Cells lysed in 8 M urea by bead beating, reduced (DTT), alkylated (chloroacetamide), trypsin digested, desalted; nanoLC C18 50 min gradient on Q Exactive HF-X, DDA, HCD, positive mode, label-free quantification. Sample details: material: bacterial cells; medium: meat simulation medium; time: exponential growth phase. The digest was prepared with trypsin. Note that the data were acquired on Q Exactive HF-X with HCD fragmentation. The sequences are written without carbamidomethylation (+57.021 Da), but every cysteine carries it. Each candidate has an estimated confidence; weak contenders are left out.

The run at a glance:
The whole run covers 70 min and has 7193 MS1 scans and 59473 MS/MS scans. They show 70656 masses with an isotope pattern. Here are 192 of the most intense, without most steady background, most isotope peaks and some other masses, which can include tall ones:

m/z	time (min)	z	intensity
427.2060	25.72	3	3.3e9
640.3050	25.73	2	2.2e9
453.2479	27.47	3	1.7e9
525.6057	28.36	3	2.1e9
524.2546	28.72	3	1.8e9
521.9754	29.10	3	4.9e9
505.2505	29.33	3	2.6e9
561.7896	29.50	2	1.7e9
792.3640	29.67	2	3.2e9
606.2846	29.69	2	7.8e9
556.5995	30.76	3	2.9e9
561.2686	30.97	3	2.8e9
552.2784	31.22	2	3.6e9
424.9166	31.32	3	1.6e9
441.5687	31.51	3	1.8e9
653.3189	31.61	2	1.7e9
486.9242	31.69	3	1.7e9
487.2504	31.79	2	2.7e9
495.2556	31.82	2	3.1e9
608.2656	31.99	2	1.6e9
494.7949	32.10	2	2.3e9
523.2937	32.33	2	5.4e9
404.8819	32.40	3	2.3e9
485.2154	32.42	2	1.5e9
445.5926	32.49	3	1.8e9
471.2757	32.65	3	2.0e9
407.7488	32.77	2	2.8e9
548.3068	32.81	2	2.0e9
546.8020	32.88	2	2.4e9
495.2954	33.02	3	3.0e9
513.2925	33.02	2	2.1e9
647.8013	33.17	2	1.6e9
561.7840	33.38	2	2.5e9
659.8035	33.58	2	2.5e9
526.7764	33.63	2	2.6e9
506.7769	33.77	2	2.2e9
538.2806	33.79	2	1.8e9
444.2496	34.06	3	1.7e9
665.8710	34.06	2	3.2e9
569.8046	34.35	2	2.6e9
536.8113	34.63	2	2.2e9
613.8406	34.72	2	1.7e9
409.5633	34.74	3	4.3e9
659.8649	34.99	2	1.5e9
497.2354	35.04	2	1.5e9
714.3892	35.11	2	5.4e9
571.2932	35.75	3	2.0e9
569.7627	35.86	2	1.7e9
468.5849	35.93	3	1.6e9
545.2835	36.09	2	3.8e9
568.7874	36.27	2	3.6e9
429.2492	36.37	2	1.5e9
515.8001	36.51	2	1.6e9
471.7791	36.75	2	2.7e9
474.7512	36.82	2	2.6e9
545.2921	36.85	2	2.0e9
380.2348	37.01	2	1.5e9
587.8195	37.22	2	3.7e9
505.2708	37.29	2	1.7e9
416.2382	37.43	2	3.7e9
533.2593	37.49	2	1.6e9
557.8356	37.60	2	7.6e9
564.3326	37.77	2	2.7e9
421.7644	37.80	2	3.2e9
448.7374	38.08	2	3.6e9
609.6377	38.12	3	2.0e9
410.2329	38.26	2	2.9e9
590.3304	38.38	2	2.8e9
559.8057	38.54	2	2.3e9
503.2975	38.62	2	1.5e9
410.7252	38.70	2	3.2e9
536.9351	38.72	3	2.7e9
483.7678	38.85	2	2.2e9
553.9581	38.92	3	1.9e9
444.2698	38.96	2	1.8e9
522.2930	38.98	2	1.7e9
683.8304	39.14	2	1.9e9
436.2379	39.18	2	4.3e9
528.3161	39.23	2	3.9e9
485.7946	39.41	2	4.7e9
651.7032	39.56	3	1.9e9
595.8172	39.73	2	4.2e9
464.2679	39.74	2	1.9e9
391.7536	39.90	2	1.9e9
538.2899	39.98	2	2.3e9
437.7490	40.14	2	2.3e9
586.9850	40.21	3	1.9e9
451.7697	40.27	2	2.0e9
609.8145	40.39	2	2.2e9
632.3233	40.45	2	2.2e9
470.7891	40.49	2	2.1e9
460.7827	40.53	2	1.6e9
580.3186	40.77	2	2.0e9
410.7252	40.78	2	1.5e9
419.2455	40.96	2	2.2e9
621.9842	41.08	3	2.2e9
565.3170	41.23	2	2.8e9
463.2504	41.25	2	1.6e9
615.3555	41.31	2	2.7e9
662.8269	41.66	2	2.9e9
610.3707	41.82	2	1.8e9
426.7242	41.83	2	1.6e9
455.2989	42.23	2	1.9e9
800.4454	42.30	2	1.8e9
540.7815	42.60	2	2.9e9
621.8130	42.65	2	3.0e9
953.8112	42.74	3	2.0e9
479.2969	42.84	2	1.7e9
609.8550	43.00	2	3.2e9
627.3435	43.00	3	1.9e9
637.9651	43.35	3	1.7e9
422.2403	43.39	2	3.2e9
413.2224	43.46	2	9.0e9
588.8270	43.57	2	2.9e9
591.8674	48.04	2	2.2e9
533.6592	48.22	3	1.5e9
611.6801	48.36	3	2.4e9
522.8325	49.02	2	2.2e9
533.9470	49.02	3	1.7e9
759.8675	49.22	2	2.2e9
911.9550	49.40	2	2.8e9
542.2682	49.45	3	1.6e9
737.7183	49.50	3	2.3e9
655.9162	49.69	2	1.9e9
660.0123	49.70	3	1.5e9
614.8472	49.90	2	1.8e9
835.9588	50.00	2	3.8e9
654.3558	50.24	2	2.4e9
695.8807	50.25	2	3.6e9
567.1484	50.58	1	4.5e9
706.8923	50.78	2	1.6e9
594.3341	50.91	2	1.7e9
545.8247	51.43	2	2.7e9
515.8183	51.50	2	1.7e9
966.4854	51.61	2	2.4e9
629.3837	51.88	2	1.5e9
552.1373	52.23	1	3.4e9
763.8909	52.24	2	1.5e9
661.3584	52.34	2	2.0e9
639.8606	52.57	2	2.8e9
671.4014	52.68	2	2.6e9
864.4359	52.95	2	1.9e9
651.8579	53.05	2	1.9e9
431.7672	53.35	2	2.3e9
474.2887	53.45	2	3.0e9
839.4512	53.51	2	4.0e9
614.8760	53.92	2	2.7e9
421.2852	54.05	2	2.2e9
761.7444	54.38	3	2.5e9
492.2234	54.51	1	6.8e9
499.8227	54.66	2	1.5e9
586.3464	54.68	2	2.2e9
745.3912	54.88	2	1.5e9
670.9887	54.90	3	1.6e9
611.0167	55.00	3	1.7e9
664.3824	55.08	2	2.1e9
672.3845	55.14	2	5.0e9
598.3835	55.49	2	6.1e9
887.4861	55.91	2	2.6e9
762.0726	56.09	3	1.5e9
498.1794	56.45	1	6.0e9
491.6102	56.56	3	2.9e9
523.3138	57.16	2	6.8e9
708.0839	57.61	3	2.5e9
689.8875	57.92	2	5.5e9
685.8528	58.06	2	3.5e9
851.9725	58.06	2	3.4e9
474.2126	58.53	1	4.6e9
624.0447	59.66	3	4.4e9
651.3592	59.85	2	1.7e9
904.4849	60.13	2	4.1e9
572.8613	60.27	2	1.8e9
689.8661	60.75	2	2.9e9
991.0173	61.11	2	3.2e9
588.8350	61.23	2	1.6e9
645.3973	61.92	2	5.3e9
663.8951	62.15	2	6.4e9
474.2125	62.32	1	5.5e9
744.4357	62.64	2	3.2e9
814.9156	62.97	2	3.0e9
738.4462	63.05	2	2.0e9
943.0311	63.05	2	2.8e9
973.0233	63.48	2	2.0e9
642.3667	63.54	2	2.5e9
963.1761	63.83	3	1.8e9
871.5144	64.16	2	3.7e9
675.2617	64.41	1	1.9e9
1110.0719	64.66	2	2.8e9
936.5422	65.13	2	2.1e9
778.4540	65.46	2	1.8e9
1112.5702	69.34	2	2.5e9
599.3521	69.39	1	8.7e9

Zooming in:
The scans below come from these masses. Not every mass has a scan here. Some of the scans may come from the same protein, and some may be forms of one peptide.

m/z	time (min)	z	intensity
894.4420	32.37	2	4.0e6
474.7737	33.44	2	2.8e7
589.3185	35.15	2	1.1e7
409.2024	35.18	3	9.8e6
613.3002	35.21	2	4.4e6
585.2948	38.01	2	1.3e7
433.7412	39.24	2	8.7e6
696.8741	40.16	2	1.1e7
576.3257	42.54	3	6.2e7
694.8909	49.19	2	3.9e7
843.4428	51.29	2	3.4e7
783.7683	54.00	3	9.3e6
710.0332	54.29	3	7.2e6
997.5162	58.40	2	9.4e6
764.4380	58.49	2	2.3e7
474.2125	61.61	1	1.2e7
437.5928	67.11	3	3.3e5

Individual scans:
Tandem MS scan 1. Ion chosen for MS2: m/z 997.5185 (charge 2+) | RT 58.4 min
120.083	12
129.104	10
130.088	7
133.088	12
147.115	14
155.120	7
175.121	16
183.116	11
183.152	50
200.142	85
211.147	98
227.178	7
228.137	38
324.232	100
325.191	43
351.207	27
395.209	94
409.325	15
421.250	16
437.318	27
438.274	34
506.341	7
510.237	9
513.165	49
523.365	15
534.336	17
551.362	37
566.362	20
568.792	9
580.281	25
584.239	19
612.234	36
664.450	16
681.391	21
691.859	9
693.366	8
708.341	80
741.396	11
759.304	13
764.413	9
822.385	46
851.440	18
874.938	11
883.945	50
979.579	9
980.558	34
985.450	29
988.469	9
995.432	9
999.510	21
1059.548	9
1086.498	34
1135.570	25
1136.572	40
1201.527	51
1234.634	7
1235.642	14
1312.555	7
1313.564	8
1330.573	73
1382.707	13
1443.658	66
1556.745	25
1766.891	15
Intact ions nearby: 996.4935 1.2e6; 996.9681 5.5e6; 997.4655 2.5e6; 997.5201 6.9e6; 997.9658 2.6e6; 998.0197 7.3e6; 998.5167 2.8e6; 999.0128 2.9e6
Fragment annotation: 324.23 = internal-LPL; 211.15 = internal-LP; 395.21 = y3; 200.14 = a2; 708.34 = y6; 1330.57 = y11; 1443.66 = y12; 1201.53 = y10; 183.15 = internal-LP-CO; 883.95 = y15++; 822.39 = y7; 325.19 = b3; 228.14 = b2; 551.36 = b5; 438.27 = b4; 1086.50 = y9; 985.45 = y8; 437.32 = internal-LPLL; 1556.75 = y13; 681.39 = internal-PLLLED; 566.36 = internal-PLLLE; 534.34 = b5-NH3; 175.12 = y1; 421.25 = b4-NH3; 664.45 = b6; 1766.89 = y15; 523.37 = a5; 874.94 = y15-H2O++; 510.24 = y4; 1313.56 = y11-H2O iso1; 227.18 = internal-LL; 1312.56 = y11-H2O
Interpretation: NLPLLLEDTYNPTDGYR
Certainty: highly likely, 90%
Other possibilities: none
Source protein: Penicillin-binding protein (CKN69_08485, A0A7Z8CY58)

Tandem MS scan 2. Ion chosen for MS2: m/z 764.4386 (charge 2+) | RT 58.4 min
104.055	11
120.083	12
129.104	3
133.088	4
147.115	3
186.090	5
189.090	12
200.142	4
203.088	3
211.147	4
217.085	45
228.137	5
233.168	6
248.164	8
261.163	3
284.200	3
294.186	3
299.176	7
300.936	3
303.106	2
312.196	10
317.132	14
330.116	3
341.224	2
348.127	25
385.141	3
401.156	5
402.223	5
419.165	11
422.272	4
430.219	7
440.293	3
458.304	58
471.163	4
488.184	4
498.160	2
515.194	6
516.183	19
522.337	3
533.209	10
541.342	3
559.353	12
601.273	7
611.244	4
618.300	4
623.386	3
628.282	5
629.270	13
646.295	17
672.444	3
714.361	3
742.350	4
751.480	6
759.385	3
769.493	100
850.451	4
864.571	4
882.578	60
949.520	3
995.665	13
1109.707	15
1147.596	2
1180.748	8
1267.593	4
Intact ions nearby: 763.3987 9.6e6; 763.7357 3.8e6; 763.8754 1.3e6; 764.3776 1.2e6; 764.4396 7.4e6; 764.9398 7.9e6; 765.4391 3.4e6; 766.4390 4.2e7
Fragment annotation: 769.49 = y7; 882.58 = y8; 458.30 = y4; 217.09 = b2; 348.13 = b3; 516.18 = b5-NH3; 646.30 = b6; 1109.71 = y10; 317.13 = internal-MAN; 629.27 = b6-NH3; 995.67 = y9; 559.35 = y5; 189.09 = a2; 104.06 = M immonium; 419.17 = b4; 533.21 = b5; 312.20 = internal-PLT; 248.16 = y2; 1180.75 = y11; 299.18 = internal-ANI; 430.22 = internal-MANI; 515.19 = b5-H2O; 751.48 = y7-H2O; 628.28 = b6-H2O; 401.16 = b4-H2O; 228.14 = internal-NI; 186.09 = internal-AN; 618.30 = a6; 864.57 = y8-H2O; 742.35 = b7-NH3; 200.14 = internal-NI-CO; 211.15 = internal-LP; 330.12 = b3-H2O; 129.10 = y1-H2O; 147.12 = y1; 294.19 = internal-PLT-H2O; 623.39 = internal-PLTPLT; 203.09 = internal-MA; 522.34 = internal-PLTPL; 759.39 = b7; 541.34 = y5-H2O; 440.29 = y4-H2O; 672.44 = y6; 341.22 = internal-NIL
Interpretation: SEMANILPLTPLTK
Certainty: almost certain, 99%
Other possibilities: none
Source protein: Penicillin-binding protein (CKN69_08485, A0A7Z8CY58)

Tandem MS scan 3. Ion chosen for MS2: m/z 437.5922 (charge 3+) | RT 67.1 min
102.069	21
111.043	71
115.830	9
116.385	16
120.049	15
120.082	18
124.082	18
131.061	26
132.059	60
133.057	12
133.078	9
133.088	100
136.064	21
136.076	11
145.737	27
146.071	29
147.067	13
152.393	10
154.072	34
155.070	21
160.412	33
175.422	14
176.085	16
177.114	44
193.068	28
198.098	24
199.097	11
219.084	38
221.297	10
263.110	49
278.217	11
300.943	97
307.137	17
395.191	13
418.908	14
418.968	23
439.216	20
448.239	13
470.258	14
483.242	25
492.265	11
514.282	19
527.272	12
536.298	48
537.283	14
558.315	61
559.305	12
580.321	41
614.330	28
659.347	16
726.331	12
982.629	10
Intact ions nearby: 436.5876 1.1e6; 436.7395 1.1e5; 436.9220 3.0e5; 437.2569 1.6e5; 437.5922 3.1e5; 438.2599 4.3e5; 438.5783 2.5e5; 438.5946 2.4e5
Fragment annotation: nothing assigned
Interpretation: none found

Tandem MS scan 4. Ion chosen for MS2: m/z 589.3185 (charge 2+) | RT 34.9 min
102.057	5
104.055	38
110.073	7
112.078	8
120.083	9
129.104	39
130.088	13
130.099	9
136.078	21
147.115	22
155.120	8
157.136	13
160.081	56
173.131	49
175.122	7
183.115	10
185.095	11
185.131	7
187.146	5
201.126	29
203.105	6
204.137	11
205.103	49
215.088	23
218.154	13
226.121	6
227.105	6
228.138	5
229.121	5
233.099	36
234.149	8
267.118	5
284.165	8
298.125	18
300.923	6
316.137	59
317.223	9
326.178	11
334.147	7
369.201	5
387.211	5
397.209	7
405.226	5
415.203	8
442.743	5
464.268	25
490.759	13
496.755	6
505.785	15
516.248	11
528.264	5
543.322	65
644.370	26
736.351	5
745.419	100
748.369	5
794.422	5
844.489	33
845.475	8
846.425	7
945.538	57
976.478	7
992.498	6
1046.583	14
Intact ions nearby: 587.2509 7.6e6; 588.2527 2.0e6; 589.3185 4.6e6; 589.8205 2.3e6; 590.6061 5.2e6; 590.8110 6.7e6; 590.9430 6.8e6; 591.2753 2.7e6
Fragment annotation: 745.42 = y7; 543.32 = y5; 316.14 = b3-H2O; 945.54 = y9; 205.10 = a2; 129.10 = y1-H2O; 104.06 = M immonium; 233.10 = b2; 844.49 = y8; 201.13 = y2-NH3; 644.37 = y6; 464.27 = y9-H2O++; 215.09 = b2-H2O; 147.12 = y1; 1046.58 = y10; 130.09 = y1-NH3; 218.15 = y2; 185.10 = internal-TT-H2O; 326.18 = internal-PEV; 317.22 = y3; 415.20 = b4-H2O; 334.15 = b3; 227.11 = internal-PE; 203.11 = internal-TT; 229.12 = internal-EV; 102.06 = E immonium
Interpretation: MTTVTTPEVAK
Certainty: almost certain, 99%
Other possibilities: none
Source protein: Penicillin-binding protein (CKN69_08485, A0A7Z8CY58)

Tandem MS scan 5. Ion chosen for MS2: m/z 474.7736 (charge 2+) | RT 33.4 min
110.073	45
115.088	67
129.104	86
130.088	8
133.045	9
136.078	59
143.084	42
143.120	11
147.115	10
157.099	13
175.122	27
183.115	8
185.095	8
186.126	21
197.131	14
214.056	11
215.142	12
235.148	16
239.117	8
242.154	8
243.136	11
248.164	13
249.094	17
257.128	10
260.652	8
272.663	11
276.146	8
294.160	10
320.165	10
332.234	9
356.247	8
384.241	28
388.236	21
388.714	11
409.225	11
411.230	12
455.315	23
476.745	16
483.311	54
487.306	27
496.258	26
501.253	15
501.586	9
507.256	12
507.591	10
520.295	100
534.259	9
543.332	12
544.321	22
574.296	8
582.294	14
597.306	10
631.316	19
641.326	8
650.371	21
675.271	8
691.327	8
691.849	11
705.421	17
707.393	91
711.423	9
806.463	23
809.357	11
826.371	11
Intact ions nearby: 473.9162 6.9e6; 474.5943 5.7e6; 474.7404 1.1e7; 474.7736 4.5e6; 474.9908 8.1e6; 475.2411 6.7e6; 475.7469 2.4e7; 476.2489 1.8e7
Fragment annotation: 707.39 = y6; 115.09 = a2; 136.08 = Y immonium; 143.08 = b2; 487.31 = y4; 175.12 = y1; 806.46 = y7; 650.37 = y5; 388.24 = y3; 320.17 = internal-VGY; 242.15 = b3
Interpretation: AAVGYVVNR
Certainty: almost certain, 99%
Other possibilities: none
Source protein: Penicillin-binding protein (CKN69_08485, A0A7Z8CY58)
Another precursor seems to contribute: RGAVVIDNTSAYR [z=3] - 384.24 = b4; 409.23 = y3; 483.31 = b5; 496.26 = y4; 597.31 = y5; 711.42 = b7

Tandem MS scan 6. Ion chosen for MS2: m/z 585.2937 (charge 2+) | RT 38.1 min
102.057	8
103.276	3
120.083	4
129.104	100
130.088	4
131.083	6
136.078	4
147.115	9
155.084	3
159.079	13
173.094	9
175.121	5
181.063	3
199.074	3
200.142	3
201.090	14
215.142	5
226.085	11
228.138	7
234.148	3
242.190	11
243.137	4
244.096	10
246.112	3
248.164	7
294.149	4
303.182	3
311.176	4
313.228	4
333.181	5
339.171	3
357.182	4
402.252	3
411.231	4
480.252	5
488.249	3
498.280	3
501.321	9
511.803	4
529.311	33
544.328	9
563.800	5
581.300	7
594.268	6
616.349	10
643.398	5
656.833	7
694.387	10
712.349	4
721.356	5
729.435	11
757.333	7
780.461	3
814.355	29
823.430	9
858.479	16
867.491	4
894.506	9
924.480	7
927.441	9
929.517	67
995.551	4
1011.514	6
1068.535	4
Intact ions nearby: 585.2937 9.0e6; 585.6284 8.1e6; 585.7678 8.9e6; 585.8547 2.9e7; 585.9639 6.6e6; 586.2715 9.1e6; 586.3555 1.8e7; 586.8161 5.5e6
Fragment annotation: 129.10 = y1-H2O; 159.08 = b2; 694.39 = y6; 147.12 = y1; 823.43 = y7; 102.06 = E immonium; 581.30 = y5; 924.48 = y8; 1011.51 = y9; 131.08 = a2; 480.25 = y4; 333.18 = y3; 130.09 = y1-NH3; 1068.54 = y10; 120.08 = F immonium; 246.11 = b3
Interpretation: TGSTELTFGEK
Certainty: almost certain, 99%
Other possibilities: none
Source protein: Penicillin-binding protein (CKN69_08485, A0A7Z8CY58)

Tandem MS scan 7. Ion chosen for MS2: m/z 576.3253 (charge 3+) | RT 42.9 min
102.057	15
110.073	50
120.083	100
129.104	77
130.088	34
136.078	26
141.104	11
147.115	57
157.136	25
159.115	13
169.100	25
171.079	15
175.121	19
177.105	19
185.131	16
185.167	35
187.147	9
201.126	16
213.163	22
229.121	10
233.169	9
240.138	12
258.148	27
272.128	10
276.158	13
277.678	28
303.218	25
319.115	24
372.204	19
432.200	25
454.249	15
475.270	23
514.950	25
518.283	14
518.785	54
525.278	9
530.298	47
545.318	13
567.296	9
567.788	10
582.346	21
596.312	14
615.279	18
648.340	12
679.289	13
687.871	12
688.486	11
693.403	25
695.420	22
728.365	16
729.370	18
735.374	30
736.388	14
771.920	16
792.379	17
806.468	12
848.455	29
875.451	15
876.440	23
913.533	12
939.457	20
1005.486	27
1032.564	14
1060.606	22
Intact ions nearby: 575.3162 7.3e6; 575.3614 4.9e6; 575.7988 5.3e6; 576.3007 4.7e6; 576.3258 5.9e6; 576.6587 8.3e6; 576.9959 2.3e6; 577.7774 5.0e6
Fragment annotation: 735.37 = y6; 848.46 = y7; 303.22 = y2; 514.95 = y14+++; 157.14 = a2; 175.12 = y1; 185.13 = b2; 771.92 = y14++; 102.06 = E immonium; 648.34 = y5; 687.87 = y12++; 567.30 = y10++
Interpretation: IAPAIQDAVISTEDKR
Certainty: highly likely, 90%
Other possibilities: none
Source protein: Penicillin-binding protein (CKN69_08485, A0A7Z8CY58)
Another precursor seems to contribute: TRNPIIFAFHPSAQK [z=3] - 147.12 = y1; 372.20 = b3; 530.30 = y5; 582.35 = b5; 913.53 = b8; 1060.61 = b9

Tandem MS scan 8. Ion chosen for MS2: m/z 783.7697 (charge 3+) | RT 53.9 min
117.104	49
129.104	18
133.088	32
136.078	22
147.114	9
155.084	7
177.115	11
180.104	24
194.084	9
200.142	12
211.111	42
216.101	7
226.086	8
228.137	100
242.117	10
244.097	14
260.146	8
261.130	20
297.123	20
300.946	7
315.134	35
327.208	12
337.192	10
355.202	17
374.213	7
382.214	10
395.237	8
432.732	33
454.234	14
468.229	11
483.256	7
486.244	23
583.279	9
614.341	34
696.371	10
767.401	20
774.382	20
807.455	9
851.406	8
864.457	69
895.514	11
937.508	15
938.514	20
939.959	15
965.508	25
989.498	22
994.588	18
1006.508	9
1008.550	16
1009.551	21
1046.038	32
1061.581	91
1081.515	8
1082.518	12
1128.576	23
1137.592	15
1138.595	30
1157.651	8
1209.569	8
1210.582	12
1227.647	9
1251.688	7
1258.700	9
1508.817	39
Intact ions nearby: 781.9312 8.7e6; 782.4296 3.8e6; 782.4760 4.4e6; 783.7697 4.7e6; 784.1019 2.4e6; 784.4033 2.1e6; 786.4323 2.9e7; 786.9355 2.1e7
Fragment annotation: 228.14 = b2; 1061.58 = y20++; 864.46 = y8; 211.11 = b2-NH3; 1508.82 = y14; 614.34 = internal-PGSIMK; 432.73 = y8++; 965.51 = y9; 1128.58 = y10; 486.24 = internal-PGSIM; 136.08 = Y immonium; 767.40 = y7; 129.10 = y1-H2O; 355.20 = internal-PGSI; 454.23 = y4; 200.14 = a2; 242.12 = internal-PGS; 382.21 = b4; 696.37 = y6; 147.11 = y1; 1227.65 = y11; 583.28 = y5; 260.15 = internal-MK; 483.26 = y9++; 155.08 = internal-PG
Interpretation: VQPGSIMKPLAVYTPALESGYK
Certainty: almost certain, 99%
Other possibilities: none
Source protein: Penicillin-binding protein (CKN69_08485, A0A7Z8CY58)
Another precursor seems to contribute: ENAIEAGLGDSITFK [z=2] - 244.10 = b2; 315.13 = b3; 937.51 = y9; 1008.55 = y10; 1137.59 = y11

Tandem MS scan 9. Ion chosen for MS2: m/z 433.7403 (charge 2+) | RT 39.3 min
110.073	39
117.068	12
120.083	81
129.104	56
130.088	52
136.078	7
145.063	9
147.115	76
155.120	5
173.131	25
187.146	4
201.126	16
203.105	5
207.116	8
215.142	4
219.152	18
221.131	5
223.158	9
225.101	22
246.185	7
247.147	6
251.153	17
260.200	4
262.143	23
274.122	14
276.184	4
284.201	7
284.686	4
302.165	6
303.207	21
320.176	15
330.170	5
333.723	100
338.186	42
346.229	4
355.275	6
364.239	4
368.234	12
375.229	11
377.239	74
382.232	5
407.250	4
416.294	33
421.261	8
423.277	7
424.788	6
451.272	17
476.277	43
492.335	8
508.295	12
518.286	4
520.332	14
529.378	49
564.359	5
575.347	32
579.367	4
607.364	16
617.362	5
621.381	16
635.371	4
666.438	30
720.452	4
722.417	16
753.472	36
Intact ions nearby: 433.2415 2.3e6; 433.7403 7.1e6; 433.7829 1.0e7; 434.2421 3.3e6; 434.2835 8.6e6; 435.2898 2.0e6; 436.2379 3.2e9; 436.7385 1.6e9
Fragment annotation: 120.08 = F immonium; 147.12 = y1; 129.10 = y1-H2O; 130.09 = y1-NH3; 476.28 = y4; 575.35 = y5; 262.14 = y2; 722.42 = y6; 274.12 = b3-H2O; 117.07 = a2; 375.23 = y3; 145.06 = b2; 330.17 = internal-TLD
Interpretation: GSFVTLDK
Certainty: almost certain, 99%
Other possibilities: none
Source protein: Penicillin-binding protein (CKN69_08485, A0A7Z8CY58)

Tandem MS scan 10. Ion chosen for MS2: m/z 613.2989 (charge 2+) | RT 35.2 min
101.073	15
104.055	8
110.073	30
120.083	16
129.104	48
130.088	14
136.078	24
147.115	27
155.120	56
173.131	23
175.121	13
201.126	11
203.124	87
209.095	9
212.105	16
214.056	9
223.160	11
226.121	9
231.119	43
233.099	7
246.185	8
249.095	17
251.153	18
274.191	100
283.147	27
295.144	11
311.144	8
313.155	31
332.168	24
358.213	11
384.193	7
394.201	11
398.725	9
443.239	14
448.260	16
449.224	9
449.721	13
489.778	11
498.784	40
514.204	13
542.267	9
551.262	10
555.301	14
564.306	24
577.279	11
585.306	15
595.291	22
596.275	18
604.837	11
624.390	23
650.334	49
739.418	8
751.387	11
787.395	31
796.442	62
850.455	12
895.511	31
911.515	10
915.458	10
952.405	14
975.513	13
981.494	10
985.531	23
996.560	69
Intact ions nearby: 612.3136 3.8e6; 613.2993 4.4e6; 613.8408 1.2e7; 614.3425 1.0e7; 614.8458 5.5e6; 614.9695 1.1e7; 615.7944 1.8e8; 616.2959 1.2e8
Fragment annotation: 274.19 = y2; 650.33 = y6; 787.40 = y7; 110.07 = H immonium; 283.15 = a2; 136.08 = Y immonium; 120.08 = F immonium; 101.07 = Q immonium; 952.41 = b8; 175.12 = y1; 449.72 = y8-NH3++; 394.20 = y7++; 915.46 = y8; 449.22 = y8-H2O++; 311.14 = b2
Interpretation: FYQHGGFDVR
Certainty: almost certain, 99%
Other possibilities: none
Source protein: Penicillin-binding protein (CKN69_08485, A0A7Z8CY58)
Another precursor seems to contribute: VMTVGDHQLVK [z=2] - 147.12 = y1; 231.12 = b2; 246.19 = y2; 332.17 = b3; 624.39 = y5; 739.42 = y6; 796.44 = y7; 895.51 = y8; 981.49 = b9; 996.56 = y9

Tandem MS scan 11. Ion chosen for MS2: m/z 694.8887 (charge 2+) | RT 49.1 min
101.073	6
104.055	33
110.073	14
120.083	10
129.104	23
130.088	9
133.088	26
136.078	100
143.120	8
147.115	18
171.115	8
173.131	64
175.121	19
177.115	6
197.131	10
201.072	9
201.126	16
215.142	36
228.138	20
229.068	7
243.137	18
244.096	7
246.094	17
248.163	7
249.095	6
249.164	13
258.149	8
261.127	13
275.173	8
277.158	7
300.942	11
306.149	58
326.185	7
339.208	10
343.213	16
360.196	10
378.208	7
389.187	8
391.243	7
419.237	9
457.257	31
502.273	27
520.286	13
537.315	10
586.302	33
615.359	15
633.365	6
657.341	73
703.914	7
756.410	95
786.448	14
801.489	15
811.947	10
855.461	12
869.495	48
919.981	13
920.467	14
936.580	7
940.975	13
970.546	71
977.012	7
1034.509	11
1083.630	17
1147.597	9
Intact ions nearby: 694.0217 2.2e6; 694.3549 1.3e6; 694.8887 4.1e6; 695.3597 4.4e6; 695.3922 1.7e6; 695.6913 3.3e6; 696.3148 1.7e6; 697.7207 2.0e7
Fragment annotation: 136.08 = Y immonium; 756.41 = y7; 657.34 = y6; 970.55 = y9; 306.15 = b3; 869.50 = y8; 215.14 = internal-LT; 586.30 = y5; 457.26 = y4; 502.27 = b5-H2O; 175.12 = y1; 1083.63 = y10; 343.21 = y3; 615.36 = b6-H2O; 520.29 = b5; 249.16 = internal-YL-CO; 360.20 = internal-YLT-H2O; 197.13 = internal-LT-H2O; 419.24 = b4; 143.12 = internal-VA-CO; 171.12 = internal-VA; 326.19 = y3-NH3; 244.10 = internal-EN; 277.16 = internal-YL; 378.21 = internal-YLT; 633.37 = b6
Interpretation: AAYLTLVAENPAR
Certainty: almost certain, 99%
Other possibilities: none
Source protein: Thymidylate kinase (tmk, A0A2R8A406)

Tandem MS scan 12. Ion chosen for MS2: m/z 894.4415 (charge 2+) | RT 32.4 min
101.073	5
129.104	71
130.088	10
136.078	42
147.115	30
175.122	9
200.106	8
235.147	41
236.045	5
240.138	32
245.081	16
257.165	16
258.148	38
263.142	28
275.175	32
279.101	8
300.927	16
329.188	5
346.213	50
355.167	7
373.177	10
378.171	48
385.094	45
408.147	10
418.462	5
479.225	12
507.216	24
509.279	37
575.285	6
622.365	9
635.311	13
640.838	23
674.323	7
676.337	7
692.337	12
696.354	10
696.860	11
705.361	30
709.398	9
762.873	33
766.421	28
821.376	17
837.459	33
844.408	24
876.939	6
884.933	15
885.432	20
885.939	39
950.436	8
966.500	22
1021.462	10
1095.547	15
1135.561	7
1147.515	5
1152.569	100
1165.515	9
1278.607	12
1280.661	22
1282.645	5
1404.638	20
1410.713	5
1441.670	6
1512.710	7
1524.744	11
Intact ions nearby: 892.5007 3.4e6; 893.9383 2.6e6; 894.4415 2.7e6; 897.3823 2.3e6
Fragment annotation: 1152.57 = y11; 129.10 = y1-H2O; 346.21 = y3; 378.17 = b3; 136.08 = Y immonium; 235.15 = a2; 885.94 = prec-NH3++ iso1; 258.15 = y2-NH3; 509.28 = y4; 837.46 = y8; 762.87 = y14++; 275.18 = y2; 147.12 = y1; 705.36 = y13++; 766.42 = y7; 263.14 = b2; 507.22 = b4; 844.41 = y15++; 640.84 = y12++; 1280.66 = y12; 966.50 = y9; 885.43 = prec-NH3++; 821.38 = b7; 257.17 = y2-H2O; 245.08 = internal-DE; 1095.55 = y10; 884.93 = prec-H2O++; 635.31 = b5; 692.34 = b6; 1278.61 = b12; 1524.74 = y14; 696.86 = y13-H2O++ iso1; 408.15 = internal-YDE; 1021.46 = b9; 373.18 = internal-DEK; 130.09 = y1-NH3; 696.35 = y13-H2O++; 709.40 = y6; 622.37 = y5; 1165.52 = b11; 279.10 = internal-YD; 200.11 = internal-AQ; 674.32 = b6-H2O; 1512.71 = b14; 355.17 = internal-DEK-H2O; 1441.67 = b13; 101.07 = Q immonium; 329.19 = y3-NH3; 1147.52 = b11-H2O
Interpretation: VYDEKGEEAGSLYAQK isolated at M+1
Certainty: almost certain, 99%
Other possibilities: none
Source protein: Penicillin-binding protein (CKN69_08485, A0A7Z8CY58)

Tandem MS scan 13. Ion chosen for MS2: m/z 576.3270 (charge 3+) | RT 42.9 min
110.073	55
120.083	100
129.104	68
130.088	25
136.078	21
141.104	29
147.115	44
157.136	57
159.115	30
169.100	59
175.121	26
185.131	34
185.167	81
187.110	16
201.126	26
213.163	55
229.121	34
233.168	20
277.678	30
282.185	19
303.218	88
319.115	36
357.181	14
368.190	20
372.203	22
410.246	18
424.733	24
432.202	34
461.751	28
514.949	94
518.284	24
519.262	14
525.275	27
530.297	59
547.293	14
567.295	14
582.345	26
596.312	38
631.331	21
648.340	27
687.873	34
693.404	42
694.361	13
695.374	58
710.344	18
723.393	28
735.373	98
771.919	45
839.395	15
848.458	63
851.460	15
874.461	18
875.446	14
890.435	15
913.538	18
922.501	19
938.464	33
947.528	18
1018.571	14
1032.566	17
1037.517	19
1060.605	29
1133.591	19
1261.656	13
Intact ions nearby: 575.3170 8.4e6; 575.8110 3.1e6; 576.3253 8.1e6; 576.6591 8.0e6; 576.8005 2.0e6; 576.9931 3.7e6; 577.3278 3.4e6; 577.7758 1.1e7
Same precursor as scan 7 and at about the same time. The peaks in common include scan 7's y1, y2, y5, y6, y7, y12++, y14++ and y14+++.
Fragment annotation: 735.37 = y6; 514.95 = y14+++; 303.22 = y2; 848.46 = y7; 157.14 = a2; 771.92 = y14++; 596.31 = internal-PAIQDA; 687.87 = y12++; 185.13 = b2; 723.39 = y13++; 525.28 = internal-PAIQD; 648.34 = y5; 175.12 = y1; 424.73 = y7++; 631.33 = y11++; 368.19 = y6++; 1133.59 = y10; 282.19 = b3; 947.53 = y8; 410.25 = internal-PAIQ; 1018.57 = y9; 357.18 = internal-IQD; 547.29 = y4; 1261.66 = y11
Interpretation: IAPAIQDAVISTEDKR
Certainty: almost certain, 99%
Other possibilities: none
Source protein: Penicillin-binding protein (CKN69_08485, A0A7Z8CY58)
Another precursor seems to contribute: TRNPIIFAFHPSAQK [z=3] - 147.12 = y1; 372.20 = b3; 530.30 = y5; 582.35 = b5; 913.54 = b8; 1060.61 = b9

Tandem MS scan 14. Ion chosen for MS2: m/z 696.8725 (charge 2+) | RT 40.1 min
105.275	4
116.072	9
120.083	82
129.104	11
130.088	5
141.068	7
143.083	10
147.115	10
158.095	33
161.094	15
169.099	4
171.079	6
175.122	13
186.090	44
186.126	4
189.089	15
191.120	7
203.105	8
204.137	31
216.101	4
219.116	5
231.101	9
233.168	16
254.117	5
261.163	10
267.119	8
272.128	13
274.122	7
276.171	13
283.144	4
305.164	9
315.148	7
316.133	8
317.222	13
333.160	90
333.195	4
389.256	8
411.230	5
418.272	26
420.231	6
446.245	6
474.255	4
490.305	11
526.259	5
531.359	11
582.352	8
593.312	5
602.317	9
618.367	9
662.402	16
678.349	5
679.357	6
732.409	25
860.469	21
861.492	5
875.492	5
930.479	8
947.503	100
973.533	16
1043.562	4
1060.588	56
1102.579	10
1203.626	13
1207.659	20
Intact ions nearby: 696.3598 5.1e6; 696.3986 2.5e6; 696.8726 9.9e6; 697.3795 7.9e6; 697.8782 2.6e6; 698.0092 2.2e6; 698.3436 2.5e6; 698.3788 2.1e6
Fragment annotation: 947.50 = y8; 333.16 = b3; 120.08 = F immonium; 1060.59 = y9; 186.09 = b2; 158.10 = a2; 732.41 = y6; 860.47 = y7; 1207.66 = y10; 233.17 = internal-FL-CO; 276.17 = y2; 175.12 = y1; 490.31 = y4; 261.16 = internal-FL; 618.37 = y5; 305.16 = a3; 316.13 = b3-NH3; 930.48 = y8-NH3; 389.26 = y3; 191.12 = internal-AF-CO; 315.15 = b3-H2O; 446.25 = b4; 219.12 = internal-AF; 1043.56 = y9-NH3; 474.26 = y8++; 216.10 = internal-SQ
Interpretation: NAFLSQNQTLTR
Certainty: almost certain, 99%
Other possibilities: none
Source protein: Penicillin-binding protein (CKN69_08485, A0A7Z8CY58)

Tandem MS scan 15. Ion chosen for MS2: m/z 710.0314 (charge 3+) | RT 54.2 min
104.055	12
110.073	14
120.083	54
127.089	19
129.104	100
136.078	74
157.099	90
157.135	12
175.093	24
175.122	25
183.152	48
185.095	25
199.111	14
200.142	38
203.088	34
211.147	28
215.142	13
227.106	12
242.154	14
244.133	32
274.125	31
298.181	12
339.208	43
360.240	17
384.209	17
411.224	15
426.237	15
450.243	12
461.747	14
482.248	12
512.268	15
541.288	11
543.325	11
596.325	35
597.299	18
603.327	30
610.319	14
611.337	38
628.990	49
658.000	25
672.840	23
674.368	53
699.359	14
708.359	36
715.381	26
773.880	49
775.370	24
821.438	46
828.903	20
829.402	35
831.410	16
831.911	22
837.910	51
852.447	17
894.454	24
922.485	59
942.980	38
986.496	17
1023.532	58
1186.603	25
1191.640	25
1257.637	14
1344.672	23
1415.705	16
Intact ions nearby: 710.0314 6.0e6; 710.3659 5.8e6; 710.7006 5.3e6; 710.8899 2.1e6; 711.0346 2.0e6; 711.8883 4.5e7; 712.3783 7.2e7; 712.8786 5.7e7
Fragment annotation: 129.10 = a2; 157.10 = b2; 136.08 = Y immonium; 922.49 = y8; 1023.53 = y9; 120.08 = F immonium; 674.37 = y6; 837.91 = y15++; 628.99 = y17+++; 773.88 = y14++; 183.15 = internal-PL-CO; 821.44 = y7; 339.21 = internal-PLQ; 942.98 = y17++; 708.36 = y13++; 829.40 = y15-NH3++; 203.09 = internal-MA; 244.13 = b3; 603.33 = y5; 211.15 = internal-PL; 185.10 = internal-SP; 175.12 = y1; 658.00 = y18+++; 1186.60 = y10; 175.09 = internal-MA-CO; 894.45 = y16++; 1344.67 = y12; 672.84 = y12++; 828.90 = y15-H2O++; 360.24 = y3; 986.50 = y18++; 1415.71 = y13; 411.22 = y7++; 512.27 = y9++; 699.36 = y13-H2O++; 1257.64 = y11; 242.15 = internal-LQ; 461.75 = y8++; 104.06 = M immonium; 298.18 = internal-SPL; 541.29 = internal-PLQMA
Interpretation: GVSPLQMASAYTTFANEGKR
Certainty: almost certain, 99%
Other possibilities: none
Source protein: Penicillin-binding protein (CKN69_08485, A0A7Z8CY58)

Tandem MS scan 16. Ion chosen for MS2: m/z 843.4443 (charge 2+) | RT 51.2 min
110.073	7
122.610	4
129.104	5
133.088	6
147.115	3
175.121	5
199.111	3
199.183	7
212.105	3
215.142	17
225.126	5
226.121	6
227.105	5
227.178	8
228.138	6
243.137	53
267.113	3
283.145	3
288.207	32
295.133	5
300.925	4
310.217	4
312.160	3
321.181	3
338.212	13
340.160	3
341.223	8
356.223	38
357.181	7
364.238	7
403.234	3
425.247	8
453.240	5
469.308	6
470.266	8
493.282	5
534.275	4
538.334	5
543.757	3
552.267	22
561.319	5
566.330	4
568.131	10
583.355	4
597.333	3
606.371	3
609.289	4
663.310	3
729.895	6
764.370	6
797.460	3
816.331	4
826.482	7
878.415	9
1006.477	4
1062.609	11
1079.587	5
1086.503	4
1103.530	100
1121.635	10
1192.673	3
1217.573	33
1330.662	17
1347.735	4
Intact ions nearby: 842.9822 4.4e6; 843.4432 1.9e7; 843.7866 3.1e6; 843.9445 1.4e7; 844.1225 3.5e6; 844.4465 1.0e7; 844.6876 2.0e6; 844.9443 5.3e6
Fragment annotation: 1103.53 = y9; 243.14 = b2; 356.22 = b3; 1217.57 = y10; 288.21 = y2; 552.27 = y9++; 215.14 = a2; 1330.66 = y11; 338.21 = b3-H2O; 878.42 = y7; 341.22 = internal-ILN; 228.14 = internal-LN; 469.31 = b4; 226.12 = internal-PQ; 764.37 = y6; 225.13 = b2-H2O; 175.12 = y1; 1086.50 = y9-NH3; 1006.48 = y8; 609.29 = y10++; 534.28 = y4; 583.36 = b5; 566.33 = b5-NH3; 212.11 = internal-NP; 403.23 = y3; 543.76 = y9-NH3++
Interpretation: ELILNPQNTEMDIR
Certainty: almost certain, 99%
Other possibilities: none
Source protein: Thymidylate kinase (tmk, A0A2R8A406)
Another precursor seems to contribute: LLHELGALVTVNDYK [z=2] - 147.12 = y1; 227.18 = b2; 364.24 = b3; 493.28 = b4; 606.37 = b5; 1079.59 = y10; 1192.67 = y11

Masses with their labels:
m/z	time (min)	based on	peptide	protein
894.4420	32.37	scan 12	VYDEKGEEAGSLYAQK isolated at M+1	Penicillin-binding protein (A0A7Z8CY58)
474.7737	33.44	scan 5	AAVGYVVNR	Penicillin-binding protein (A0A7Z8CY58)
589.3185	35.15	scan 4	MTTVTTPEVAK	Penicillin-binding protein (A0A7Z8CY58)
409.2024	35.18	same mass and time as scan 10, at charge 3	FYQHGGFDVR	Penicillin-binding protein (A0A7Z8CY58)
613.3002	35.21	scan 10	FYQHGGFDVR	Penicillin-binding protein (A0A7Z8CY58)
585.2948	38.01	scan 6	TGSTELTFGEK	Penicillin-binding protein (A0A7Z8CY58)
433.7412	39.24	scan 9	GSFVTLDK	Penicillin-binding protein (A0A7Z8CY58)
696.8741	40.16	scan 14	NAFLSQNQTLTR	Penicillin-binding protein (A0A7Z8CY58)
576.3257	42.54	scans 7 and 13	IAPAIQDAVISTEDKR	Penicillin-binding protein (A0A7Z8CY58)
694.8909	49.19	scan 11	AAYLTLVAENPAR	tmk
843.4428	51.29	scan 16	ELILNPQNTEMDIR	tmk
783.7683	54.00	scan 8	VQPGSIMKPLAVYTPALESGYK	Penicillin-binding protein (A0A7Z8CY58)
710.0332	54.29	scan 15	GVSPLQMASAYTTFANEGKR	Penicillin-binding protein (A0A7Z8CY58)
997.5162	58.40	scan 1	NLPLLLEDTYNPTDGYR	Penicillin-binding protein (A0A7Z8CY58)
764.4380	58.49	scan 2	SEMANILPLTPLTK	Penicillin-binding protein (A0A7Z8CY58)
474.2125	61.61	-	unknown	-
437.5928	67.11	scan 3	unknown	-

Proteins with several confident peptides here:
- Scans 1, 2, 4, 5, 6, 7, 8, 9, 10, 12, 13, 14 and 15: 12 peptides of Penicillin-binding protein (CKN69_08485, A0A7Z8CY58). These scans cover residues 82-131, 136-144, 161-172, 278-294, 392-413, 497-516, 541-551, 580-590 and 636-649 of its 708 residues.
- Scans 11 and 16: 2 peptides of Thymidylate kinase (tmk, A0A2R8A406). These scans cover residues 52-65 and 172-184 of its 213 residues.